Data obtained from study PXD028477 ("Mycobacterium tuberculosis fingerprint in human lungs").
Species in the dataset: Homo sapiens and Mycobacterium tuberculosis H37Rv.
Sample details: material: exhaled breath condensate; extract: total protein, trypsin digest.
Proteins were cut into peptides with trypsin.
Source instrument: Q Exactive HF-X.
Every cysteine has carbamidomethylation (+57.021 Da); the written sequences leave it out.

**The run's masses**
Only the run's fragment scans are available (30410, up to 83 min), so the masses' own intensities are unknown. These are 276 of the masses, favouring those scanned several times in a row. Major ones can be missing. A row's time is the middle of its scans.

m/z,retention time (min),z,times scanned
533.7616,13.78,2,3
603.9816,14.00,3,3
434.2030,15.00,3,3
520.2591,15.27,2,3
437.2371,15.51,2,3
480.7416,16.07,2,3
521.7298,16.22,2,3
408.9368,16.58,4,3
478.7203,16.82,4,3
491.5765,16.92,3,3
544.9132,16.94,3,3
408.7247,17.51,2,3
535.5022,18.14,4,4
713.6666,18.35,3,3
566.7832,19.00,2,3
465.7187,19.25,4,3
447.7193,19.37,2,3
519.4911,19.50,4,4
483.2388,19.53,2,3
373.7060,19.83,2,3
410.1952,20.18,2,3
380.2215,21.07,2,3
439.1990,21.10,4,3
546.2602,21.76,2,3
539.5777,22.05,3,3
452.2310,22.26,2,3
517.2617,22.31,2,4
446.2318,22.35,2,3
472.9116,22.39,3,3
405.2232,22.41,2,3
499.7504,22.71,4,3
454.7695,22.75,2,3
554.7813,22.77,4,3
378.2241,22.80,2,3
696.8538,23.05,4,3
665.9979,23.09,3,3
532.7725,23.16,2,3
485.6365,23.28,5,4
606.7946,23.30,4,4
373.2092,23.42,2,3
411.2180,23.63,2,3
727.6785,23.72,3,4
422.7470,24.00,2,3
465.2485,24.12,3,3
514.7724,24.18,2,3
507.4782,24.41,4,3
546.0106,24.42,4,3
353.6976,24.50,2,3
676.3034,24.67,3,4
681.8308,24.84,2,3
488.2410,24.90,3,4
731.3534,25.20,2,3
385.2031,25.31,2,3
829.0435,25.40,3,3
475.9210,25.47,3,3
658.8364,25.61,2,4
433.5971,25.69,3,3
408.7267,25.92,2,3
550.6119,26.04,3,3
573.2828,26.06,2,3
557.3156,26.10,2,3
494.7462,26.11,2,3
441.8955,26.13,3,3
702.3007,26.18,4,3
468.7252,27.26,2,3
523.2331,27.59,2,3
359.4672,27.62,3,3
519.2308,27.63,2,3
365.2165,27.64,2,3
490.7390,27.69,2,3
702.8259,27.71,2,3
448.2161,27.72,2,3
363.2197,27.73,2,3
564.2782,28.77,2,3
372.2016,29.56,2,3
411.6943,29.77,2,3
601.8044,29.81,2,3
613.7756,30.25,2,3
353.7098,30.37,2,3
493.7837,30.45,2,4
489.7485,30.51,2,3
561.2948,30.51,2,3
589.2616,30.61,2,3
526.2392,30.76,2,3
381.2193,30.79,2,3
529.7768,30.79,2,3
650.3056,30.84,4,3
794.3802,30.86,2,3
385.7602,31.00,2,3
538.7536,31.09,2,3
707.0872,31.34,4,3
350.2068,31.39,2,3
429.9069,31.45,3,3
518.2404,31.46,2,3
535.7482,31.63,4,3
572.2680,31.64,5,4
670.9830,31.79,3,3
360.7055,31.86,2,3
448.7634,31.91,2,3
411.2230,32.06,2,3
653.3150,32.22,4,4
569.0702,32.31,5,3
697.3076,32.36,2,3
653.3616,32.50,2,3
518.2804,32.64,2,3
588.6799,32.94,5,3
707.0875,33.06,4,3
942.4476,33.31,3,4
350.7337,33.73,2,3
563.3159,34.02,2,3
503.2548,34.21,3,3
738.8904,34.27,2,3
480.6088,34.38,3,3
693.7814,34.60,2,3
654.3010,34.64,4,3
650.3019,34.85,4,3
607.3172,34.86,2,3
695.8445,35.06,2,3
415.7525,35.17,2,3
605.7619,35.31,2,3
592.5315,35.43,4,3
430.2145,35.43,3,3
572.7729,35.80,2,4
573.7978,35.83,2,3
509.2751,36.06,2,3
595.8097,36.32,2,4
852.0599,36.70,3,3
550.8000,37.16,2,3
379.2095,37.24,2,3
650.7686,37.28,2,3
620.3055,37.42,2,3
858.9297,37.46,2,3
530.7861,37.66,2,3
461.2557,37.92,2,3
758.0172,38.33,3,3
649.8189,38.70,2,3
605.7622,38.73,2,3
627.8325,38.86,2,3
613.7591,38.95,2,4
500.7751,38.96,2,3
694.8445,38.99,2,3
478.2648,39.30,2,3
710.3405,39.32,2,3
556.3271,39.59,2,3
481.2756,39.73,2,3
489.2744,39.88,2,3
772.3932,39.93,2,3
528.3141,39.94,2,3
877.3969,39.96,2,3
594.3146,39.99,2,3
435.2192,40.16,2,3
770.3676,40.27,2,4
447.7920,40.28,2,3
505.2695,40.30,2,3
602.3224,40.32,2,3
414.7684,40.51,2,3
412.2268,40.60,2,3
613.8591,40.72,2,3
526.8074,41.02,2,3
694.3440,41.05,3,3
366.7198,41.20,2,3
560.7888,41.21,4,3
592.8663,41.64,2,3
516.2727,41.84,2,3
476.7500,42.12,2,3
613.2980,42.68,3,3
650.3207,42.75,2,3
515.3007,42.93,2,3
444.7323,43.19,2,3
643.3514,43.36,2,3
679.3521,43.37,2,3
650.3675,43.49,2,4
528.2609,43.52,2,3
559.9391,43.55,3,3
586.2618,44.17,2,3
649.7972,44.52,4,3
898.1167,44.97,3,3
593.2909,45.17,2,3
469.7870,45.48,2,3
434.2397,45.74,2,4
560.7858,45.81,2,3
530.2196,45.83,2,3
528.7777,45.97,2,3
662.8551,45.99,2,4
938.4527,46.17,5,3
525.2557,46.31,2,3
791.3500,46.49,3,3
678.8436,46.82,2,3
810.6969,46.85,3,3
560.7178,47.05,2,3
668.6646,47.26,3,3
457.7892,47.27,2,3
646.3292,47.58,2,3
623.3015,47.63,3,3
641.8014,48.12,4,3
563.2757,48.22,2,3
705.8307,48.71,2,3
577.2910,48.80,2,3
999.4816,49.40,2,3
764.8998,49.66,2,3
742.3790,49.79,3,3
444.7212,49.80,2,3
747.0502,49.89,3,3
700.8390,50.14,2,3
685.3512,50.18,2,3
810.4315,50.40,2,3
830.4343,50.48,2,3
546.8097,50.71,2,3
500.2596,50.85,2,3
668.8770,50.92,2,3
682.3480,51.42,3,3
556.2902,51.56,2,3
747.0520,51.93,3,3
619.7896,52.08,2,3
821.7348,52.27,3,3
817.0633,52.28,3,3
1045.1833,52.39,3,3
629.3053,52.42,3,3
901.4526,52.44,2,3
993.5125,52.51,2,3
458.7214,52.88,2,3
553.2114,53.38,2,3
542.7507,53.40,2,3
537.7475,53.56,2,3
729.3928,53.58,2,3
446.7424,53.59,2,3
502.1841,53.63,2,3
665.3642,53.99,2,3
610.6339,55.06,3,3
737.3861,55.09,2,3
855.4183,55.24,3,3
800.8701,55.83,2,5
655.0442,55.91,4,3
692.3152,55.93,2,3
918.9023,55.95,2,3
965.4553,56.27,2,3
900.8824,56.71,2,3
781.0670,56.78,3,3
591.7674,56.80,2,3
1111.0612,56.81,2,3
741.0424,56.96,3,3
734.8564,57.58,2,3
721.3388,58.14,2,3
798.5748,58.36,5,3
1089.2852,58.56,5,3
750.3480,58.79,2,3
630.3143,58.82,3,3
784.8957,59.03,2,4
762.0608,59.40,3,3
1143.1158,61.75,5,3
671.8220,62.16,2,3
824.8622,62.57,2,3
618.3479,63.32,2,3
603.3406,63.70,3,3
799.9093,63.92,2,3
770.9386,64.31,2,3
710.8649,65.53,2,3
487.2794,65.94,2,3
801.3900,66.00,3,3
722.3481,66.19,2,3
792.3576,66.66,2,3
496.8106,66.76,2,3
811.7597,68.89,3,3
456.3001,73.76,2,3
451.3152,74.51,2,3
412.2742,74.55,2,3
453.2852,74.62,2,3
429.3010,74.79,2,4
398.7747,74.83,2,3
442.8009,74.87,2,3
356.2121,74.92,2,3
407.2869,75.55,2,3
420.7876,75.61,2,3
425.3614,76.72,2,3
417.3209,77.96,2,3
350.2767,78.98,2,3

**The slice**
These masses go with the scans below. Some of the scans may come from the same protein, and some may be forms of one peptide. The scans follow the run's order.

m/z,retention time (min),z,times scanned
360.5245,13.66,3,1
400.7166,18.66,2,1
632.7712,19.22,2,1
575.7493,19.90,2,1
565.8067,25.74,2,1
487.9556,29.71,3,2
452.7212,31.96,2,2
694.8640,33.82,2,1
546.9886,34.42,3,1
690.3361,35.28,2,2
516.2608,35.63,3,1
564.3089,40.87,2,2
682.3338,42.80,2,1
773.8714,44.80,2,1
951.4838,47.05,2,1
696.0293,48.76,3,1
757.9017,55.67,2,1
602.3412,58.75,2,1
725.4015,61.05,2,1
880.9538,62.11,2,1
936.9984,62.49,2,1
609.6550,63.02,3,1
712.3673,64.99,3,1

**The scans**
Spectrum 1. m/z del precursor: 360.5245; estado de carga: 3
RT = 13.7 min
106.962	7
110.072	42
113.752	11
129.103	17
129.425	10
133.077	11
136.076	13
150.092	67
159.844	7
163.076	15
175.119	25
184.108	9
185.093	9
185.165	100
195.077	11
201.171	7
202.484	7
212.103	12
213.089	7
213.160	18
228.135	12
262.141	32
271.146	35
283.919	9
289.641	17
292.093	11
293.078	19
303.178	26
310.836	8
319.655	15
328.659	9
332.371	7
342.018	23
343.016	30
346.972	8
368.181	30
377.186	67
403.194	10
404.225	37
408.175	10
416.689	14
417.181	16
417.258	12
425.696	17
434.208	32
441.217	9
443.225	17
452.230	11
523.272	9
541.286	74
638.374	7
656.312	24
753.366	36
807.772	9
Ion assignments:
- y_1, 175.119
- y_3, 303.178
- y_4, 404.225
- y_5, 541.286
- y_5++, 271.146
- y_6, 656.312
- y_6++, 328.659
- y_7, 753.366
- y_7++, 377.186
- y_8++, 434.208
- b_2, 213.160
- y_5-H2O, 523.272
- y_5-H2O++, 262.141
- y_6-H2O++, 319.655
- y_7-H2O++, 368.181
- y_8-NH3++, 425.696
- a_2, 185.165
- int. NP-CO, 184.108
- int. PD-CO, 185.093
- int. NP, 212.103
- int. PD, 213.089
- int. IN, 228.135
- Imm-H, 110.072
Putative IDs:
1. VINPDHTAGR (confidence 99%)
Source protein: Phosphoribosylglycinamide formyltransferase 2 (purT, P95197)

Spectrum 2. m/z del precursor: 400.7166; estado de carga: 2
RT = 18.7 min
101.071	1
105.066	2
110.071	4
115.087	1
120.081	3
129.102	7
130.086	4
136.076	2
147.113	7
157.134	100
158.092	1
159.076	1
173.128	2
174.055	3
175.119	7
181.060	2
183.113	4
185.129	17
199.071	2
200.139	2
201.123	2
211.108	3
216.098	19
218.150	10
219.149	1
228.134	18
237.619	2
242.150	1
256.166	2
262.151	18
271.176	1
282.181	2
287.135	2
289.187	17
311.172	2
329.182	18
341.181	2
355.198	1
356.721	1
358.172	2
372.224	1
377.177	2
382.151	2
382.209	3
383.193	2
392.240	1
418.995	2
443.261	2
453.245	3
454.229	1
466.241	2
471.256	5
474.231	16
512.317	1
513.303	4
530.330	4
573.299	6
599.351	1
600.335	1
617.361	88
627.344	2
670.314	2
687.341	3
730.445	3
Ion assignments:
- y_1, 175.119
- y_2, 262.151
- y_3, 377.177
- y_4, 474.231
- y_4++, 237.619
- y_5, 573.299
- y_6, 687.341
- b_2, 228.134
- y_1-NH3, 158.092
- y_6-NH3, 670.314
- b_2-NH3, 211.108
- a_2, 200.139
Putative IDs:
1. LNVPDSR (confidence 99%)
Source protein: Phosphoribosylglycinamide formyltransferase 2 (purT, P95197)

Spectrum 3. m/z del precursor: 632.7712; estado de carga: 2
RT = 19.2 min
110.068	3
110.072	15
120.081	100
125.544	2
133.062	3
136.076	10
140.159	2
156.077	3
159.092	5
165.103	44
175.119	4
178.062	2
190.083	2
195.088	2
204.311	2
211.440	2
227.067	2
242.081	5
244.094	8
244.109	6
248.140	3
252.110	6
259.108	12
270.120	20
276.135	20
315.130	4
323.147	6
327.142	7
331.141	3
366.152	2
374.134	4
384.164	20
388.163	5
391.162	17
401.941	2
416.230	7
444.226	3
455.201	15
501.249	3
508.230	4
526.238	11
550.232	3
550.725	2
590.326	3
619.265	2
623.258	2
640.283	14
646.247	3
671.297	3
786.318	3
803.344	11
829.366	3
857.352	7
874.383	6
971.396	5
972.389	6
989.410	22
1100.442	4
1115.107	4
Ion assignments:
- y_1, 133.062
- y_2, 270.120
- y_3, 327.142
- y_4, 384.164
- y_5, 455.201
- y_6, 526.238
- y_7, 640.283
- y_8, 803.344
- y_9, 874.383
- y_10, 989.410
- b_2, 276.135
- b_3, 391.162
- y_2-H2O, 252.110
- y_4-H2O, 366.152
- y_7-NH3, 623.258
- y_8-NH3, 786.318
- y_9-NH3, 857.352
- y_10-H2O, 971.396
- y_10-NH3, 972.389
- y_11-NH3, 1100.442
- y_11-H2O++, 550.232
- y_11-NH3++, 550.725
- b_2-NH3, 259.108
- b_3-NH3, 374.134
- a_2, 248.140
- int. GH, 195.088
- int. QD, 244.094
- int. QDA, 315.130
- int. AGGH, 323.147
- Imm-H, 110.072
- Imm-F, 120.081
- Imm-Y, 136.076
Putative IDs:
1. FQDAYNAAGGHN (confidence 99%)
Source protein: Diacylglycerol acyltransferase/mycolyltransferase Ag85B (fbpB, P9WQP1)

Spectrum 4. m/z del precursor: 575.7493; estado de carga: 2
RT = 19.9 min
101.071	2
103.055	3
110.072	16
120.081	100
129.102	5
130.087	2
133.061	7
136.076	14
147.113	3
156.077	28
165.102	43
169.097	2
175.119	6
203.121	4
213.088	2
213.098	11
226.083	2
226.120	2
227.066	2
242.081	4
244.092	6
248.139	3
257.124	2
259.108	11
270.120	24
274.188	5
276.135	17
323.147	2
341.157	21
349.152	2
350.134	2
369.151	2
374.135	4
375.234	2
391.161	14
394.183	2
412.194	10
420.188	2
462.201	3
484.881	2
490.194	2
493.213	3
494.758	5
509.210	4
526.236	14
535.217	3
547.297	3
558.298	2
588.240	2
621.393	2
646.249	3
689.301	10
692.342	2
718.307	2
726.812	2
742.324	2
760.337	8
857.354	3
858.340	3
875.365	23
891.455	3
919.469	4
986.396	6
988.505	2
Against scan 3, this peptide measures about 114.04 Da lighter. Recurring here: that scan's b_2 and b_3. Moved by the same mass: that scan's y_2 to 156.077 (y_1 here), y_3 to 213.098 (y_2 here), y_4 to 270.120 (y_3 here), y_5 to 341.157 (y_4 here), y_6 to 412.194 (y_5 here).
Ion assignments:
- y_1, 156.077
- y_2, 213.098
- y_3, 270.120
- y_4, 341.157
- y_5, 412.194
- y_6, 526.236
- y_7, 689.301
- y_8, 760.337
- y_9, 875.365
- b_2, 276.135
- b_3, 391.161
- b_4, 462.201
- y_4-H2O, 323.147
- y_6-NH3, 509.210
- y_9-H2O, 857.354
- y_9-NH3, 858.340
- y_10-NH3, 986.396
- y_10-H2O++, 493.213
- b_2-NH3, 259.108
- b_3-NH3, 374.135
- a_2, 248.139
- int. QD, 244.092
- int. NAA, 257.124
- int. AYN, 349.152
- int. DAY, 350.134
- int. AYNA, 420.188
- Imm-Q, 101.071
- Imm-H, 110.072
- Imm-F, 120.081
- Imm-Y, 136.076
Putative IDs:
1. FQDAYNAAGGH (confidence 99%)
Source protein: Diacylglycerol acyltransferase/mycolyltransferase Ag85B (fbpB, P9WQP1)

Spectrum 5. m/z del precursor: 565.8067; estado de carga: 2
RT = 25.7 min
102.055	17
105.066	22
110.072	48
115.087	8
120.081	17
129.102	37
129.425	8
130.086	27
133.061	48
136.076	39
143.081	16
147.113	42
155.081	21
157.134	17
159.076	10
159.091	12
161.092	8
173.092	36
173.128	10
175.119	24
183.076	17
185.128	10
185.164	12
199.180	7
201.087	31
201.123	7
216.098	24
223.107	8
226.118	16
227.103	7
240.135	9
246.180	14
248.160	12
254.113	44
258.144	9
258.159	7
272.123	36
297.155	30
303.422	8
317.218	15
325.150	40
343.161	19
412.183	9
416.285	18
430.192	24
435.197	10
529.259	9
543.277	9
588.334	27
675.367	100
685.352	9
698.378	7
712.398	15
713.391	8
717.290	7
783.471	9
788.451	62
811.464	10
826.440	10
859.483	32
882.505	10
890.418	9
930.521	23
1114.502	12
Ion assignments:
- y_1, 147.113
- y_2, 246.180
- y_3, 317.218
- y_4, 416.285
- y_6, 588.334
- y_7, 675.367
- y_8, 788.451
- y_9, 859.483
- y_10, 930.521
- b_2, 201.087
- b_3, 272.123
- b_4, 343.161
- b_6, 543.277
- y_1-H2O, 129.102
- y_1-NH3, 130.086
- b_2-H2O, 183.076
- b_3-H2O, 254.113
- b_4-H2O, 325.150
- a_1, 102.055
- a_2, 173.092
- int. AA-CO, 115.087
- int. AA, 143.081
- int. AL-CO, 157.134
- int. LS-CO, 173.128
- int. AL, 185.128
- int. LS, 201.123
- int. LSG-H2O, 240.135
- int. LSG, 258.144
Putative IDs:
1. EAAALSGDVAVK (confidence 99%)
Source protein: ESX-1 secretion-associated protein EspB (espB, P9WJD9)

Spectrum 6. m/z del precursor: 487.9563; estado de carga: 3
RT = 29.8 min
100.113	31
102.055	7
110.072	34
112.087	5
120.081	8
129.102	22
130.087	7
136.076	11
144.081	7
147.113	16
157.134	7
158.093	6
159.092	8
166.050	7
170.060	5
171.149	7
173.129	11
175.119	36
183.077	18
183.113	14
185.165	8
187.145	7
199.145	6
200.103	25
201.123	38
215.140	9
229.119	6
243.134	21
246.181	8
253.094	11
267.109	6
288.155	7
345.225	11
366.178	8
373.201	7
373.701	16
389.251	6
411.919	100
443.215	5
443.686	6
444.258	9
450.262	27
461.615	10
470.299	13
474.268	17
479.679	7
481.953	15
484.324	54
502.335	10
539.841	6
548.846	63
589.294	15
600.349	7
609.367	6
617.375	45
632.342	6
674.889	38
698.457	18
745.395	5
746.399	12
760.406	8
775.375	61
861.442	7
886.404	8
Ion assignments:
- y_1, 175.119
- y_3, 389.251
- y_4, 502.335
- y_6, 698.457
- y_8++, 484.324
- y_9++, 548.846
- y_10++, 617.375
- y_10+++, 411.919
- y_11++, 674.889
- y_11+++, 450.262
- b_2, 229.119
- b_3, 366.178
- y_1-NH3, 158.093
- y_9-H2O++, 539.841
- b_6-H2O, 746.399
- b_6-H2O++, 373.701
- a_2, 201.123
- prec-H2O+++, 481.953
- Imm-E, 102.055
- Imm-H, 110.072
- Imm-R-NH3, 112.087
Putative IDs:
1. LDHELRPVIITR (confidence 99%)
Source protein: Ribonuclease PH (rph, P9WGZ7)

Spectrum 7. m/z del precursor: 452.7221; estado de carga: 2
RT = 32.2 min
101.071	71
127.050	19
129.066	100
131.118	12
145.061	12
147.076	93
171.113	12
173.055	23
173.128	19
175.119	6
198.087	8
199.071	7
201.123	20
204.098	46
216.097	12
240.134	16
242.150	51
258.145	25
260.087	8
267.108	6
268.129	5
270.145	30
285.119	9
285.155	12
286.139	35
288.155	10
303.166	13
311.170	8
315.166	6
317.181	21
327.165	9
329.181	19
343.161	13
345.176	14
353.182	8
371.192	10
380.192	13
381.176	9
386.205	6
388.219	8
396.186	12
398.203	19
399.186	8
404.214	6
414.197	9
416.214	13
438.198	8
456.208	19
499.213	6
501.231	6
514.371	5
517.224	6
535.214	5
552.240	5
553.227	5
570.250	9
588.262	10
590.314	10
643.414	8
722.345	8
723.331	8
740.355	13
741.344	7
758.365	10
Ion assignments:
- y_2, 147.076
- y_3, 204.098
- y_4, 317.181
- y_5, 404.214
- b_2, 173.055
- b_3, 286.139
- b_4, 414.197
- b_5, 501.231
- b_6, 588.262
- b_8, 758.365
- y_2-H2O, 129.066
- y_5-H2O, 386.205
- b_3-H2O, 268.129
- b_4-H2O, 396.186
- b_6-H2O, 570.250
- b_8-H2O, 740.355
- b_8-NH3, 741.344
- a_2, 145.061
- a_3, 258.145
- int. LGA, 242.150
- int. SSL-H2O, 270.145
- int. SSL, 288.155
- int. LQS-H2O, 311.170
- int. LQS, 329.181
- int. SSLG, 345.176
- int. LQSS, 416.214
- Imm-Q, 101.071
Putative IDs:
1. GDLQSSLGAG (confidence 99%)
Source protein: Diacylglycerol acyltransferase/mycolyltransferase Ag85B (fbpB, P9WQP1)

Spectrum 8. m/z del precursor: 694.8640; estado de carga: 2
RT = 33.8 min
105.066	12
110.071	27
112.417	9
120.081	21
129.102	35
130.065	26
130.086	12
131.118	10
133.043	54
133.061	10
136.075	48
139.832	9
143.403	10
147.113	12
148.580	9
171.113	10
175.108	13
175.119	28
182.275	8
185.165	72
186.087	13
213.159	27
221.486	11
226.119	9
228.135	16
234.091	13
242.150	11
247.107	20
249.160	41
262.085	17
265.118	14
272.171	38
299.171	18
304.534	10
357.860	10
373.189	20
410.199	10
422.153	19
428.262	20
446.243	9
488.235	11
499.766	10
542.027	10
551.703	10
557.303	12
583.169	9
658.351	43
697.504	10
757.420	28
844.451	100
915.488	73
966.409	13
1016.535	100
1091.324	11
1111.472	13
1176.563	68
Ion assignments:
- y_1, 175.119
- y_2, 272.171
- y_4, 428.262
- y_5, 557.303
- y_6, 658.351
- y_7, 757.420
- y_8, 844.451
- y_9, 915.488
- y_10, 1016.535
- y_11, 1176.563
- b_2, 213.159
- b_3, 373.189
- y_10-H2O++, 499.766
- a_2, 185.165
- int. CT-CO, 234.091
- int. CT, 262.085
- Imm-C(cam), 133.043
Putative IDs:
1. VLCTASVTEGVPR (confidence 99%)
Source protein: Ribonuclease PH (rph, P9WGZ7)

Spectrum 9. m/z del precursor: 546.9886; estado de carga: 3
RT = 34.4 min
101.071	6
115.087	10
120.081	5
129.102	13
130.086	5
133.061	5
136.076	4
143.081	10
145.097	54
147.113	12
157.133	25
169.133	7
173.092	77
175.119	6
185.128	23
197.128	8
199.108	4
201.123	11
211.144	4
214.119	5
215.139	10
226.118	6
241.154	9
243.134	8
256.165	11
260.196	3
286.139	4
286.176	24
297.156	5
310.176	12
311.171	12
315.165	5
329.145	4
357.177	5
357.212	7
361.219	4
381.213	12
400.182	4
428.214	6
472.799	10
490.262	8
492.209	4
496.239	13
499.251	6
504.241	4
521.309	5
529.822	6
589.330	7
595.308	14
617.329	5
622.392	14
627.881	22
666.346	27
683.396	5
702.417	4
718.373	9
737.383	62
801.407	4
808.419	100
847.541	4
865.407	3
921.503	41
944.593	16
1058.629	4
Ion assignments:
- y_1, 147.113
- y_2, 260.196
- y_6, 622.392
- y_8, 847.541
- y_9, 944.593
- y_9++, 472.799
- y_10, 1058.629
- y_10++, 529.822
- y_12++, 627.881
- b_2, 143.081
- b_3, 256.165
- y_1-H2O, 129.102
- y_1-NH3, 130.086
- y_10-NH3++, 521.309
- y_13-H2O++, 683.396
- a_2, 115.087
Putative IDs:
1. AALEPVNPPKPPPAIK (confidence 99%)
Source protein: ESX-1 secretion-associated protein EspB (espB, P9WJD9)
Another precursor seems to contribute: TAIAAAVDAYK/2 at m/z 547.30, with b_2 173.092, b_3 286.176, y_2 310.176, b_4 357.212, y_3 381.213, y_4 496.239, y_5 595.308, y_6 666.346, y_7 737.383, y_8 808.419, y_9 921.503

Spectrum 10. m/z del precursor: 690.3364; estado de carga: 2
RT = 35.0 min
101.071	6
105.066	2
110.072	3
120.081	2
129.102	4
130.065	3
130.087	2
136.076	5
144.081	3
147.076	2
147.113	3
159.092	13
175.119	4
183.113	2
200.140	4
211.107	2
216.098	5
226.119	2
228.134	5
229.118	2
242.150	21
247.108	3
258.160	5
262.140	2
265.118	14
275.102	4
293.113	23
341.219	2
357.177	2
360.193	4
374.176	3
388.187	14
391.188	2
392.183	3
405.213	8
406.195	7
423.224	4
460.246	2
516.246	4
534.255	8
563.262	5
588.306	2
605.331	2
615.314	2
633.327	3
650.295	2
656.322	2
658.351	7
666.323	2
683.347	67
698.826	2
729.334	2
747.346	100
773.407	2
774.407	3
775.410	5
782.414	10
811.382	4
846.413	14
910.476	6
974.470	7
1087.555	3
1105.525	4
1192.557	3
Ion assignments:
- y_1, 175.119
- y_5, 563.262
- y_6, 650.295
- y_7, 747.346
- y_7++, 374.176
- y_8, 846.413
- y_9, 974.470
- y_10, 1087.555
- b_2, 293.113
- b_3, 406.195
- b_4, 534.255
- b_5, 633.327
- y_7-CH4SO, 683.347
- y_7-H2O, 729.334
- y_8-CH4SO, 782.414
- y_9-CH4SO, 910.476
- b_2-H2O, 275.102
- b_3-H2O, 388.187
- b_4-H2O, 516.246
- b_5-H2O, 615.314
- a_2, 265.118
- a_5, 605.331
- int. QV-CO, 200.140
- int. QV, 228.134
- int. LQ, 242.150
- int. LQV, 341.219
- int. YLQ, 405.213
- Imm-Q, 101.071
- Imm-Y, 136.076
Putative IDs:
1. EYLQVPSPSM[Oxidation]GR (confidence 98%)
Source protein: Diacylglycerol acyltransferase/mycolyltransferase Ag85B (fbpB, P9WQP1) (or a close relative)

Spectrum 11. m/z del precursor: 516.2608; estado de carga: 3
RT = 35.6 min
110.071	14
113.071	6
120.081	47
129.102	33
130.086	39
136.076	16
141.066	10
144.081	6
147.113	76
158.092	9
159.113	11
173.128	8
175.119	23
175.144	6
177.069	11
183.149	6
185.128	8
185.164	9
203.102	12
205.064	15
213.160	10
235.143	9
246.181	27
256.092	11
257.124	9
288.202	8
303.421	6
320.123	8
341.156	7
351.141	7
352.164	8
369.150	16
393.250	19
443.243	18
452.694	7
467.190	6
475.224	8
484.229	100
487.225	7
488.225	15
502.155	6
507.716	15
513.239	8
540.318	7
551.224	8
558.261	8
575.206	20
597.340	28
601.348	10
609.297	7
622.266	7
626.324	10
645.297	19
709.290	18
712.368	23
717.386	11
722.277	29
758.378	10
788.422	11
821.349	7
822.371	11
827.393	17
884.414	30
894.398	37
Ion assignments:
- y_1, 175.119
- y_4, 551.224
- y_5, 622.266
- y_6, 709.290
- y_7, 822.371
- b_3, 257.124
- b_5, 513.239
- b_6, 626.324
- y_4-CH4SO, 487.225
- y_5-CH4SO, 558.261
- y_6-CH4SO, 645.297
- y_7-CH4SO, 758.378
- b_6-NH3, 609.297
- a_2, 158.092
Putative IDs:
1. NAAQQLVLSADNM[Oxidation]R (confidence 90%)
Source protein: ESX-1 secretion-associated protein EspB (espB, P9WJD9)
Another precursor seems to contribute: M[Oxidation]GDDGFFVK/2 at m/z 516.23, with y_1 147.113, b_2 205.064, y_2 246.181, y_3 393.250, y_4 540.318, y_5 597.340, y_6 712.368, y_7 827.393, y_8 884.414

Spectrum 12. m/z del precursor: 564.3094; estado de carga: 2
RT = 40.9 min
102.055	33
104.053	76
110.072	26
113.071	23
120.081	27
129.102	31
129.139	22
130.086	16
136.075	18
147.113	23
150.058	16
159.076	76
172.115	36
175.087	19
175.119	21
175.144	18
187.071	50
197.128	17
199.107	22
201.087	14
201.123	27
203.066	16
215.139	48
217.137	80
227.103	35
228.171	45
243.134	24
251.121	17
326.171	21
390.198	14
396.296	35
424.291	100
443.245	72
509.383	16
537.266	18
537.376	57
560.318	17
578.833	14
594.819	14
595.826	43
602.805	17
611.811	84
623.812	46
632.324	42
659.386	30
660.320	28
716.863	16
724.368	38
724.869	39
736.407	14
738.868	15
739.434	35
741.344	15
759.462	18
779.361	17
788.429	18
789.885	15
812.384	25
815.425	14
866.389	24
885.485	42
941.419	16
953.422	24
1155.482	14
Ion assignments:
- y_1, 147.113
- y_4, 560.318
- y_5, 659.386
- y_6, 788.429
- y_7, 885.485
- y_7++, 443.245
- b_2, 243.134
- y_1-H2O, 129.102
- y_1-NH3, 130.086
- a_2, 215.139
- Imm-E, 102.055
Putative IDs:
1. IEPEVVQWK (confidence 90%)
Source protein: Protein LppM (lppM, O53505)

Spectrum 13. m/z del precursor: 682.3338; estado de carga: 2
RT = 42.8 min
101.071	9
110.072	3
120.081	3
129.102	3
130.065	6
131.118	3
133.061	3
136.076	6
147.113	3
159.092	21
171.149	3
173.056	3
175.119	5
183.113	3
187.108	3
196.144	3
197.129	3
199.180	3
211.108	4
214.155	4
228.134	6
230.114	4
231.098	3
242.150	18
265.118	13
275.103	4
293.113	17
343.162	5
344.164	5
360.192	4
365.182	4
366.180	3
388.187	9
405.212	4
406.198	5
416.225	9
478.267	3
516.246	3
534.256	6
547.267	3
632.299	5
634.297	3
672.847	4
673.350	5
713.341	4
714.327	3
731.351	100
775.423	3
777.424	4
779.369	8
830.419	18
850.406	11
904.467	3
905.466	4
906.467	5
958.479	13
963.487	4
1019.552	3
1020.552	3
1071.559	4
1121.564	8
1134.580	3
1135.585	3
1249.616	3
Against scan 10, the neutral mass is about 16.01 Da lighter. Shared peaks include that scan's b_2, b_3, b_4 and y_1. Moved by the same mass, divided by the ion's charge: that scan's y_5 to 547.267, y_6 to 634.297, y_7 to 731.351, y_7++ to 366.180, y_8 to 830.419.
Ion assignments:
- y_1, 175.119
- y_5, 547.267
- y_6, 634.297
- y_7, 731.351
- y_7++, 366.180
- y_8, 830.419
- y_9, 958.479
- y_10, 1071.559
- b_2, 293.113
- b_3, 406.198
- b_4, 534.256
- y_7-NH3, 714.327
- b_2-H2O, 275.103
- b_3-H2O, 388.187
- b_4-H2O, 516.246
- a_2, 265.118
- int. VP, 197.129
- int. LQ-CO, 214.155
- int. QV, 228.134
- int. LQ, 242.150
- int. YLQ, 405.212
- Imm-Q, 101.071
- Imm-Y, 136.076
Putative IDs:
1. EYLQVPSPSMGR (confidence 90%)
Source protein: Diacylglycerol acyltransferase/mycolyltransferase Ag85B (fbpB, P9WQP1) (or a close relative)

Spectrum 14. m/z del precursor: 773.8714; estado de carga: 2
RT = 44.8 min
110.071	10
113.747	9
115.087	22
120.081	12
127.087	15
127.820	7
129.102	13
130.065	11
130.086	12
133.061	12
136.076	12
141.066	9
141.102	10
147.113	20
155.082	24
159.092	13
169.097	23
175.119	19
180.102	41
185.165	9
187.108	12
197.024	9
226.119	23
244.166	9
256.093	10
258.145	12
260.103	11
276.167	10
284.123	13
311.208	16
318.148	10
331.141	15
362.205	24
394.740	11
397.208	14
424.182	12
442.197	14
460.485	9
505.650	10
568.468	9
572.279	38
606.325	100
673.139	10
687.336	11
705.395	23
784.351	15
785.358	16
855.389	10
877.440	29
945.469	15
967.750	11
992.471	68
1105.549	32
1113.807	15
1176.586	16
Ion assignments:
- y_1, 147.113
- y_3, 362.205
- y_5, 606.325
- y_6, 705.395
- y_8, 877.440
- y_9, 992.471
- y_10, 1105.549
- y_11, 1176.586
- b_5, 442.197
- y_1-H2O, 129.102
- y_1-NH3, 130.086
- y_2-NH3, 258.145
- b_3-H2O, 256.093
- b_5-H2O, 424.182
- int. GPA, 226.119
- int. PALD, 397.208
- Imm-F, 120.081
Putative IDs:
1. DTGPALDGDVPFSQK (confidence 99%)
Source protein: Protein LppM (lppM, O53505)

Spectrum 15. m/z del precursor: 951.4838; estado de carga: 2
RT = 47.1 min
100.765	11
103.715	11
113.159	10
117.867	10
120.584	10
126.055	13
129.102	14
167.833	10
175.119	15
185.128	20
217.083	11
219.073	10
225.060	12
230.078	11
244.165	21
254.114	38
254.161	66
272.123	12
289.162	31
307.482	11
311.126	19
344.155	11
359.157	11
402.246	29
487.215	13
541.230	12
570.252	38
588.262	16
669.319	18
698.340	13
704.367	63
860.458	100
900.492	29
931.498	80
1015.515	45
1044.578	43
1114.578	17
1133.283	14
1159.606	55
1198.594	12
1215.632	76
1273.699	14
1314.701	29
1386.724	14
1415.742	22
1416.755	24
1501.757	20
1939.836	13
Ion assignments:
- y_1, 175.119
- y_2, 289.162
- y_3, 402.246
- y_7, 900.492
- y_8, 1015.515
- y_9, 1114.578
- y_10, 1215.632
- y_11, 1314.701
- y_12, 1415.742
- b_2, 272.123
- b_3, 359.157
- b_4, 487.215
- b_5, 588.262
- b_2-H2O, 254.114
- b_5-H2O, 570.252
- b_6-H2O, 669.319
- int. QSQ, 344.155
- y_12 isotope, 1416.755
Putative IDs:
1. [Acetyl]-TQSQTVTVDQQEILNR (confidence 99%)
Source protein: ESX-1 secretion-associated protein EspB (espB, P9WJD9)

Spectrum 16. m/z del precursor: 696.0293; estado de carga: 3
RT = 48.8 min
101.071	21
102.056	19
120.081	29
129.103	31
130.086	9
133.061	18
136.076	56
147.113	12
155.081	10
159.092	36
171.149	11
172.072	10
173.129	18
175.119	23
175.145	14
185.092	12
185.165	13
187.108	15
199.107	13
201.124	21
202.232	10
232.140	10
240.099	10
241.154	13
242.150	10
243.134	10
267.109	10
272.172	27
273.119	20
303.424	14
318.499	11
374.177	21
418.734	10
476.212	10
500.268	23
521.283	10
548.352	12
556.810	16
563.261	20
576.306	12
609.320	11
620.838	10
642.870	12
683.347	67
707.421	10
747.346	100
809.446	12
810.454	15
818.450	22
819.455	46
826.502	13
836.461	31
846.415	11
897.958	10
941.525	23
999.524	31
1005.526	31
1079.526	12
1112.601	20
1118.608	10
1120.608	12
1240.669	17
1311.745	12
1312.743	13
Against scan 10, the neutral mass is about 706.41 Da heavier. Recurring here: that scan's y_1, y_5, y_7, y_7++ and y_8. Shifted by that mass: scan 10's b_2 to 999.524 (b_9 here), b_3 to 1112.601 (b_10 here), b_4 to 1240.669 (b_11 here).
Ion assignments:
- y_1, 175.119
- y_2, 232.140
- y_5, 563.261
- y_7, 747.346
- y_7++, 374.177
- y_8, 846.415
- b_7, 707.421
- b_8, 836.461
- b_8++, 418.734
- b_9, 999.524
- b_9++, 500.268
- b_10, 1112.601
- b_10++, 556.810
- b_11, 1240.669
- b_11++, 620.838
- y_7-CH4SO, 683.347
- b_8-H2O, 818.450
- Imm-Q, 101.071
- Imm-E, 102.056
- Imm-Y, 136.076
Putative IDs:
1. SRPGLPVEYLQVPSPSM[Oxidation]GR (confidence 95%)
Source protein: Diacylglycerol acyltransferase/mycolyltransferase Ag85B (fbpB, P9WQP1) (or a close relative)

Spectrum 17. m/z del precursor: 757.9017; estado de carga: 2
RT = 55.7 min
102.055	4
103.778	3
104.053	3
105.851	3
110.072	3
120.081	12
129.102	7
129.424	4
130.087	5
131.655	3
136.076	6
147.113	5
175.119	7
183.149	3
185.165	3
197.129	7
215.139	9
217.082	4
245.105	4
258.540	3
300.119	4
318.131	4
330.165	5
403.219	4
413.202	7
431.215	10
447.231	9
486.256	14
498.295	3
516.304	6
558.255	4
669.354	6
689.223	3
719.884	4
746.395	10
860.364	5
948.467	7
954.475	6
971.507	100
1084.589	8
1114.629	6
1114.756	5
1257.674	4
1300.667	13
Ion assignments:
- y_1, 175.119
- y_4, 447.231
- y_6, 746.395
- y_8, 971.507
- y_8++, 486.256
- y_9, 1084.589
- y_11, 1300.667
- b_2, 215.139
- b_4, 431.215
- y_8-NH3, 954.475
- b_2-H2O, 197.129
- b_4-H2O, 413.202
- a_4, 403.219
- int. SE, 217.082
- int. TSE-H2O, 300.119
- int. TSE, 318.131
- int. SEL, 330.165
- Imm-E, 102.055
Putative IDs:
1. LTSELPQWLSANR (confidence 99%)
Source protein: Diacylglycerol acyltransferase/mycolyltransferase Ag85B (fbpB, P9WQP1)

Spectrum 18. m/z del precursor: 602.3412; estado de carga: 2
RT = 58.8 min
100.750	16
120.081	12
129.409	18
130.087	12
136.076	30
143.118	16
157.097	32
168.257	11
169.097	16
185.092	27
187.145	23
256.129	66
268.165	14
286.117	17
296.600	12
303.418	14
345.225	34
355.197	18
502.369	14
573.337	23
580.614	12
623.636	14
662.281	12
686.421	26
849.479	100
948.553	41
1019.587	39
Ion assignments:
- y_3, 345.225
- y_5, 573.337
- y_6, 686.421
- y_7, 849.479
- y_8, 948.553
- y_9, 1019.587
- b_2, 185.092
- b_3, 256.129
- b_4, 355.197
- a_2, 157.097
- int. PA, 169.097
- int. PAV, 268.165
- Imm-Y, 136.076
Putative IDs:
1. SPAVYLLDGLR (confidence 99%)
Source protein: Diacylglycerol acyltransferase/mycolyltransferase Ag85B (fbpB, P9WQP1)

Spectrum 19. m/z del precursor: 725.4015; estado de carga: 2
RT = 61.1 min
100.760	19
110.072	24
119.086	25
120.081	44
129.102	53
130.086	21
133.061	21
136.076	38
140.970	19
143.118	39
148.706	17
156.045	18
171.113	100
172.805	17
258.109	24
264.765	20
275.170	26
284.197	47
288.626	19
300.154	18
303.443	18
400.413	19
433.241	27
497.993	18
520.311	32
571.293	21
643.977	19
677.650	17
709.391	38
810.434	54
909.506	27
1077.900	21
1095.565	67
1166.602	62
Ion assignments:
- y_3, 275.170
- y_5, 433.241
- y_7, 709.391
- y_8, 810.434
- y_9, 909.506
- y_11, 1095.565
- y_12, 1166.602
- b_2, 171.113
- b_3, 284.197
- y_1-H2O, 129.102
- y_1-NH3, 130.086
- a_2, 143.118
- int. ADA, 258.109
- int. LAD, 300.154
- Imm-Y, 136.076
Putative IDs:
1. VALADAVTYLSAAGK (confidence 99%)
Source protein: Ribonuclease PH (rph, P9WGZ7)

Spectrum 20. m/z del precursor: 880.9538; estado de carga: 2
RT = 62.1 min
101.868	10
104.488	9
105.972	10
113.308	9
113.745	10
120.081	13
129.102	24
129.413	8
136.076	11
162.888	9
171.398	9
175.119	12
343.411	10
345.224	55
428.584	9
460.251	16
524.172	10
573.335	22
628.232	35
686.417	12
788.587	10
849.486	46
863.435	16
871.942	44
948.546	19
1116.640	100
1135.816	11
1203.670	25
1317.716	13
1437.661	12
Relative to scan 18, the neutral mass is about 557.23 Da heavier. The peaks in common include scan 18's y_3, y_5, y_6, y_7 and y_8.
Ion assignments:
- y_1, 175.119
- y_3, 345.224
- y_4, 460.251
- y_5, 573.335
- y_6, 686.417
- y_7, 849.486
- y_8, 948.546
- y_10, 1116.640
- y_11, 1203.670
- y_12, 1317.716
- b_7-NH3, 628.232
- prec-H2O++, 871.942
- Imm-Y, 136.076
Putative IDs:
1. QSGGNNSPAVYLLDGLR (confidence 99%)
Source protein: Diacylglycerol acyltransferase/mycolyltransferase Ag85B (fbpB, P9WQP1)

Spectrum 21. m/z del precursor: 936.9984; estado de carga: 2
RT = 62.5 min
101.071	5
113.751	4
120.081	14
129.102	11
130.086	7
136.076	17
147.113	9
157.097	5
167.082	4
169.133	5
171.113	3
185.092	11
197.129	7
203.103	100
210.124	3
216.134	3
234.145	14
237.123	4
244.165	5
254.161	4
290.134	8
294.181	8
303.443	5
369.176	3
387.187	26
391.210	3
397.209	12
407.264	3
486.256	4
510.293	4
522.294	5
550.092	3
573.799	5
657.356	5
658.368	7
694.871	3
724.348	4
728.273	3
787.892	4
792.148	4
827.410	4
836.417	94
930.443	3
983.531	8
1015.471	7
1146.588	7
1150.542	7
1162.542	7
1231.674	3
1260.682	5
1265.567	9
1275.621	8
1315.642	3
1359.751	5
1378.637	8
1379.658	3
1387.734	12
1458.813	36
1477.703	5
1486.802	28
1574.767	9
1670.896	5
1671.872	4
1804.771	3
Ion assignments:
- y_2, 203.103
- y_3, 290.134
- y_4, 387.187
- y_5, 486.256
- b_3, 391.210
- b_6, 658.368
- b_9, 983.531
- b_10, 1146.588
- b_10++, 573.799
- b_12, 1387.734
- b_13, 1486.802
- b_15, 1670.896
- y_2-H2O, 185.092
- y_4-H2O, 369.176
- a_13, 1458.813
- int. PV-CO, 169.133
- int. GL, 171.113
- int. PV, 197.129
- int. RP, 254.161
- Imm-Q, 101.071
- Imm-F, 120.081
- Imm-Y, 136.076
Putative IDs:
1. FSRPGLPVEYLQVPSPS (confidence 99%)
Source protein: Diacylglycerol acyltransferase/mycolyltransferase Ag85B (fbpB, P9WQP1) (or a close relative)

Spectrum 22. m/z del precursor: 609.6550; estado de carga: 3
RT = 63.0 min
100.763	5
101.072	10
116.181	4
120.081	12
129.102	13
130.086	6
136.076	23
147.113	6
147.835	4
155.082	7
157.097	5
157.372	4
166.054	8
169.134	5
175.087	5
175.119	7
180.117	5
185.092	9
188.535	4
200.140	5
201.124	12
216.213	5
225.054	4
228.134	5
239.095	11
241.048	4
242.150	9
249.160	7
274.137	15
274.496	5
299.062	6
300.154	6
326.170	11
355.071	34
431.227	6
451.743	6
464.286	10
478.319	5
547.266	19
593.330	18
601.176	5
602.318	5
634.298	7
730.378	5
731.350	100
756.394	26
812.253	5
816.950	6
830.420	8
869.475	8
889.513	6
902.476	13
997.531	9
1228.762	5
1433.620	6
Relative to scan 13, this peptide measures about 463.29 Da heavier. Shared peaks include that scan's y_1, y_5, y_6, y_7 and y_8. Moved by the same mass: that scan's b_2 to 756.394 (b_7 here), b_3 to 869.475 (b_8 here), b_4 to 997.531 (b_9 here).
Ion assignments:
- y_1, 175.119
- y_5, 547.266
- y_5++, 274.137
- y_6, 634.298
- y_7, 731.350
- y_8, 830.420
- b_2, 155.082
- b_5, 464.286
- b_6, 593.330
- b_7, 756.394
- b_8, 869.475
- b_9, 997.531
- int. PS-CO, 157.097
- int. PS, 185.092
- int. QV-CO, 200.140
- int. QV, 228.134
- int. LQ, 242.150
- int. PVE, 326.170
- int. PVEYL, 602.318
- int. PVEYLQ, 730.378
- Imm-Q, 101.072
- Imm-Y, 136.076
Putative IDs:
1. PGLPVEYLQVPSPSMGR (confidence 99%)
Source protein: Diacylglycerol acyltransferase/mycolyltransferase Ag85B (fbpB, P9WQP1) (or a close relative)

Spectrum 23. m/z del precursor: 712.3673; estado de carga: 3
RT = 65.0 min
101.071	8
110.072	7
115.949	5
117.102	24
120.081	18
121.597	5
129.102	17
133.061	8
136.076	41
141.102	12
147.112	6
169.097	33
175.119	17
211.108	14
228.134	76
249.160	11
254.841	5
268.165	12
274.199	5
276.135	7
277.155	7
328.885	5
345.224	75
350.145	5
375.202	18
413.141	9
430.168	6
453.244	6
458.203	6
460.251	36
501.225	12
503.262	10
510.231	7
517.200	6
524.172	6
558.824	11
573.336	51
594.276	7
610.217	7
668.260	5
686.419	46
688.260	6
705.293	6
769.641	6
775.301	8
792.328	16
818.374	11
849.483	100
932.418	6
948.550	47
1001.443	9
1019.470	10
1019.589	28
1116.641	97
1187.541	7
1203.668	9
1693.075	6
Compared with scan 20, the neutral mass is about 374.19 Da heavier. The peaks in common include scan 20's y_3, y_4, y_5, y_6, y_7, y_8, y_10 and y_11.
Ion assignments:
- y_1, 175.119
- y_3, 345.224
- y_4, 460.251
- y_5, 573.336
- y_6, 686.419
- y_7, 849.483
- y_8, 948.550
- y_9, 1019.589
- y_10, 1116.641
- y_10++, 558.824
- y_11, 1203.668
- b_2, 228.134
- b_3, 375.202
- b_4, 503.262
- b_8, 818.374
- b_9, 932.418
- b_12, 1187.541
- b_2-NH3, 211.108
- b_10-H2O, 1001.443
- int. PA-CO, 141.102
- int. PA, 169.097
- int. YL-CO, 249.160
- int. PAV, 268.165
- int. QF, 276.135
- int. YL, 277.155
- Imm-Q, 101.071
- Imm-F, 120.081
- Imm-Y, 136.076
Putative IDs:
1. VQFQSGGNNSPAVYLLDGLR (confidence 99%)
Source protein: Diacylglycerol acyltransferase/mycolyltransferase Ag85B (fbpB, P9WQP1)

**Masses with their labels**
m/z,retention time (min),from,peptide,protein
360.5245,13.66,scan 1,VINPDHTAGR,purT
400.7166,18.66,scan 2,LNVPDSR,purT
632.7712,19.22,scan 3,FQDAYNAAGGHN,fbpB
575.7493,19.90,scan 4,FQDAYNAAGGH,fbpB
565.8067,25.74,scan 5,EAAALSGDVAVK,espB
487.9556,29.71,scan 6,LDHELRPVIITR,rph
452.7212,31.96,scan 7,GDLQSSLGAG,fbpB
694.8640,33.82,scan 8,VLCTASVTEGVPR,rph
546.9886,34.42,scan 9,AALEPVNPPKPPPAIK,espB
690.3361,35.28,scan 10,EYLQVPSPSM[Oxidation]GR,fbpB (or a close relative)
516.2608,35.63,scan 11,NAAQQLVLSADNM[Oxidation]R,espB
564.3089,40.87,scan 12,IEPEVVQWK,lppM
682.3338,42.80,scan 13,EYLQVPSPSMGR,fbpB (or a close relative)
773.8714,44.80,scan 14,DTGPALDGDVPFSQK,lppM
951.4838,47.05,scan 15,[Acetyl]-TQSQTVTVDQQEILNR,espB
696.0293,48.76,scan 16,SRPGLPVEYLQVPSPSM[Oxidation]GR,fbpB (or a close relative)
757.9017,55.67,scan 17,LTSELPQWLSANR,fbpB
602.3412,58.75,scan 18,SPAVYLLDGLR,fbpB
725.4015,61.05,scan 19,VALADAVTYLSAAGK,rph
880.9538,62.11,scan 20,QSGGNNSPAVYLLDGLR,fbpB
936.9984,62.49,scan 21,FSRPGLPVEYLQVPSPS,fbpB (or a close relative)
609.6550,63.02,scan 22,PGLPVEYLQVPSPSMGR,fbpB (or a close relative)
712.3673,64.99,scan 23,VQFQSGGNNSPAVYLLDGLR,fbpB

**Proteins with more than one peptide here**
- Scans 1 and 2: 2 peptides of Phosphoribosylglycinamide formyltransferase 2 (purT, P95197). These scans cover residues 349-358 and 412-418 of its 419 residues.
- Scans 3, 4, 7, 10, 13, 16, 17, 18, 20, 21, 22 and 23: 11 peptides of Diacylglycerol acyltransferase/mycolyltransferase Ag85B (fbpB, P9WQP1). These scans cover residues 41-60, 64-83, 141-153, 280-291 and 316-325 of its 325 residues. 4 of the peptides could also come from a close relative.
- Scans 5, 9, 11 and 15: 4 peptides of ESX-1 secretion-associated protein EspB (espB, P9WJD9). These scans cover residues 2-17, 44-57, 268-283 and 345-356 of its 460 residues.
- Scans 6, 8 and 19: 3 peptides of Ribonuclease PH (rph, P9WGZ7). These scans cover residues 9-20, 39-51 and 137-151 of its 259 residues.
- Scans 12 and 14: 2 peptides of Protein LppM (lppM, O53505). These scans cover residues 55-69 and 155-163 of its 227 residues.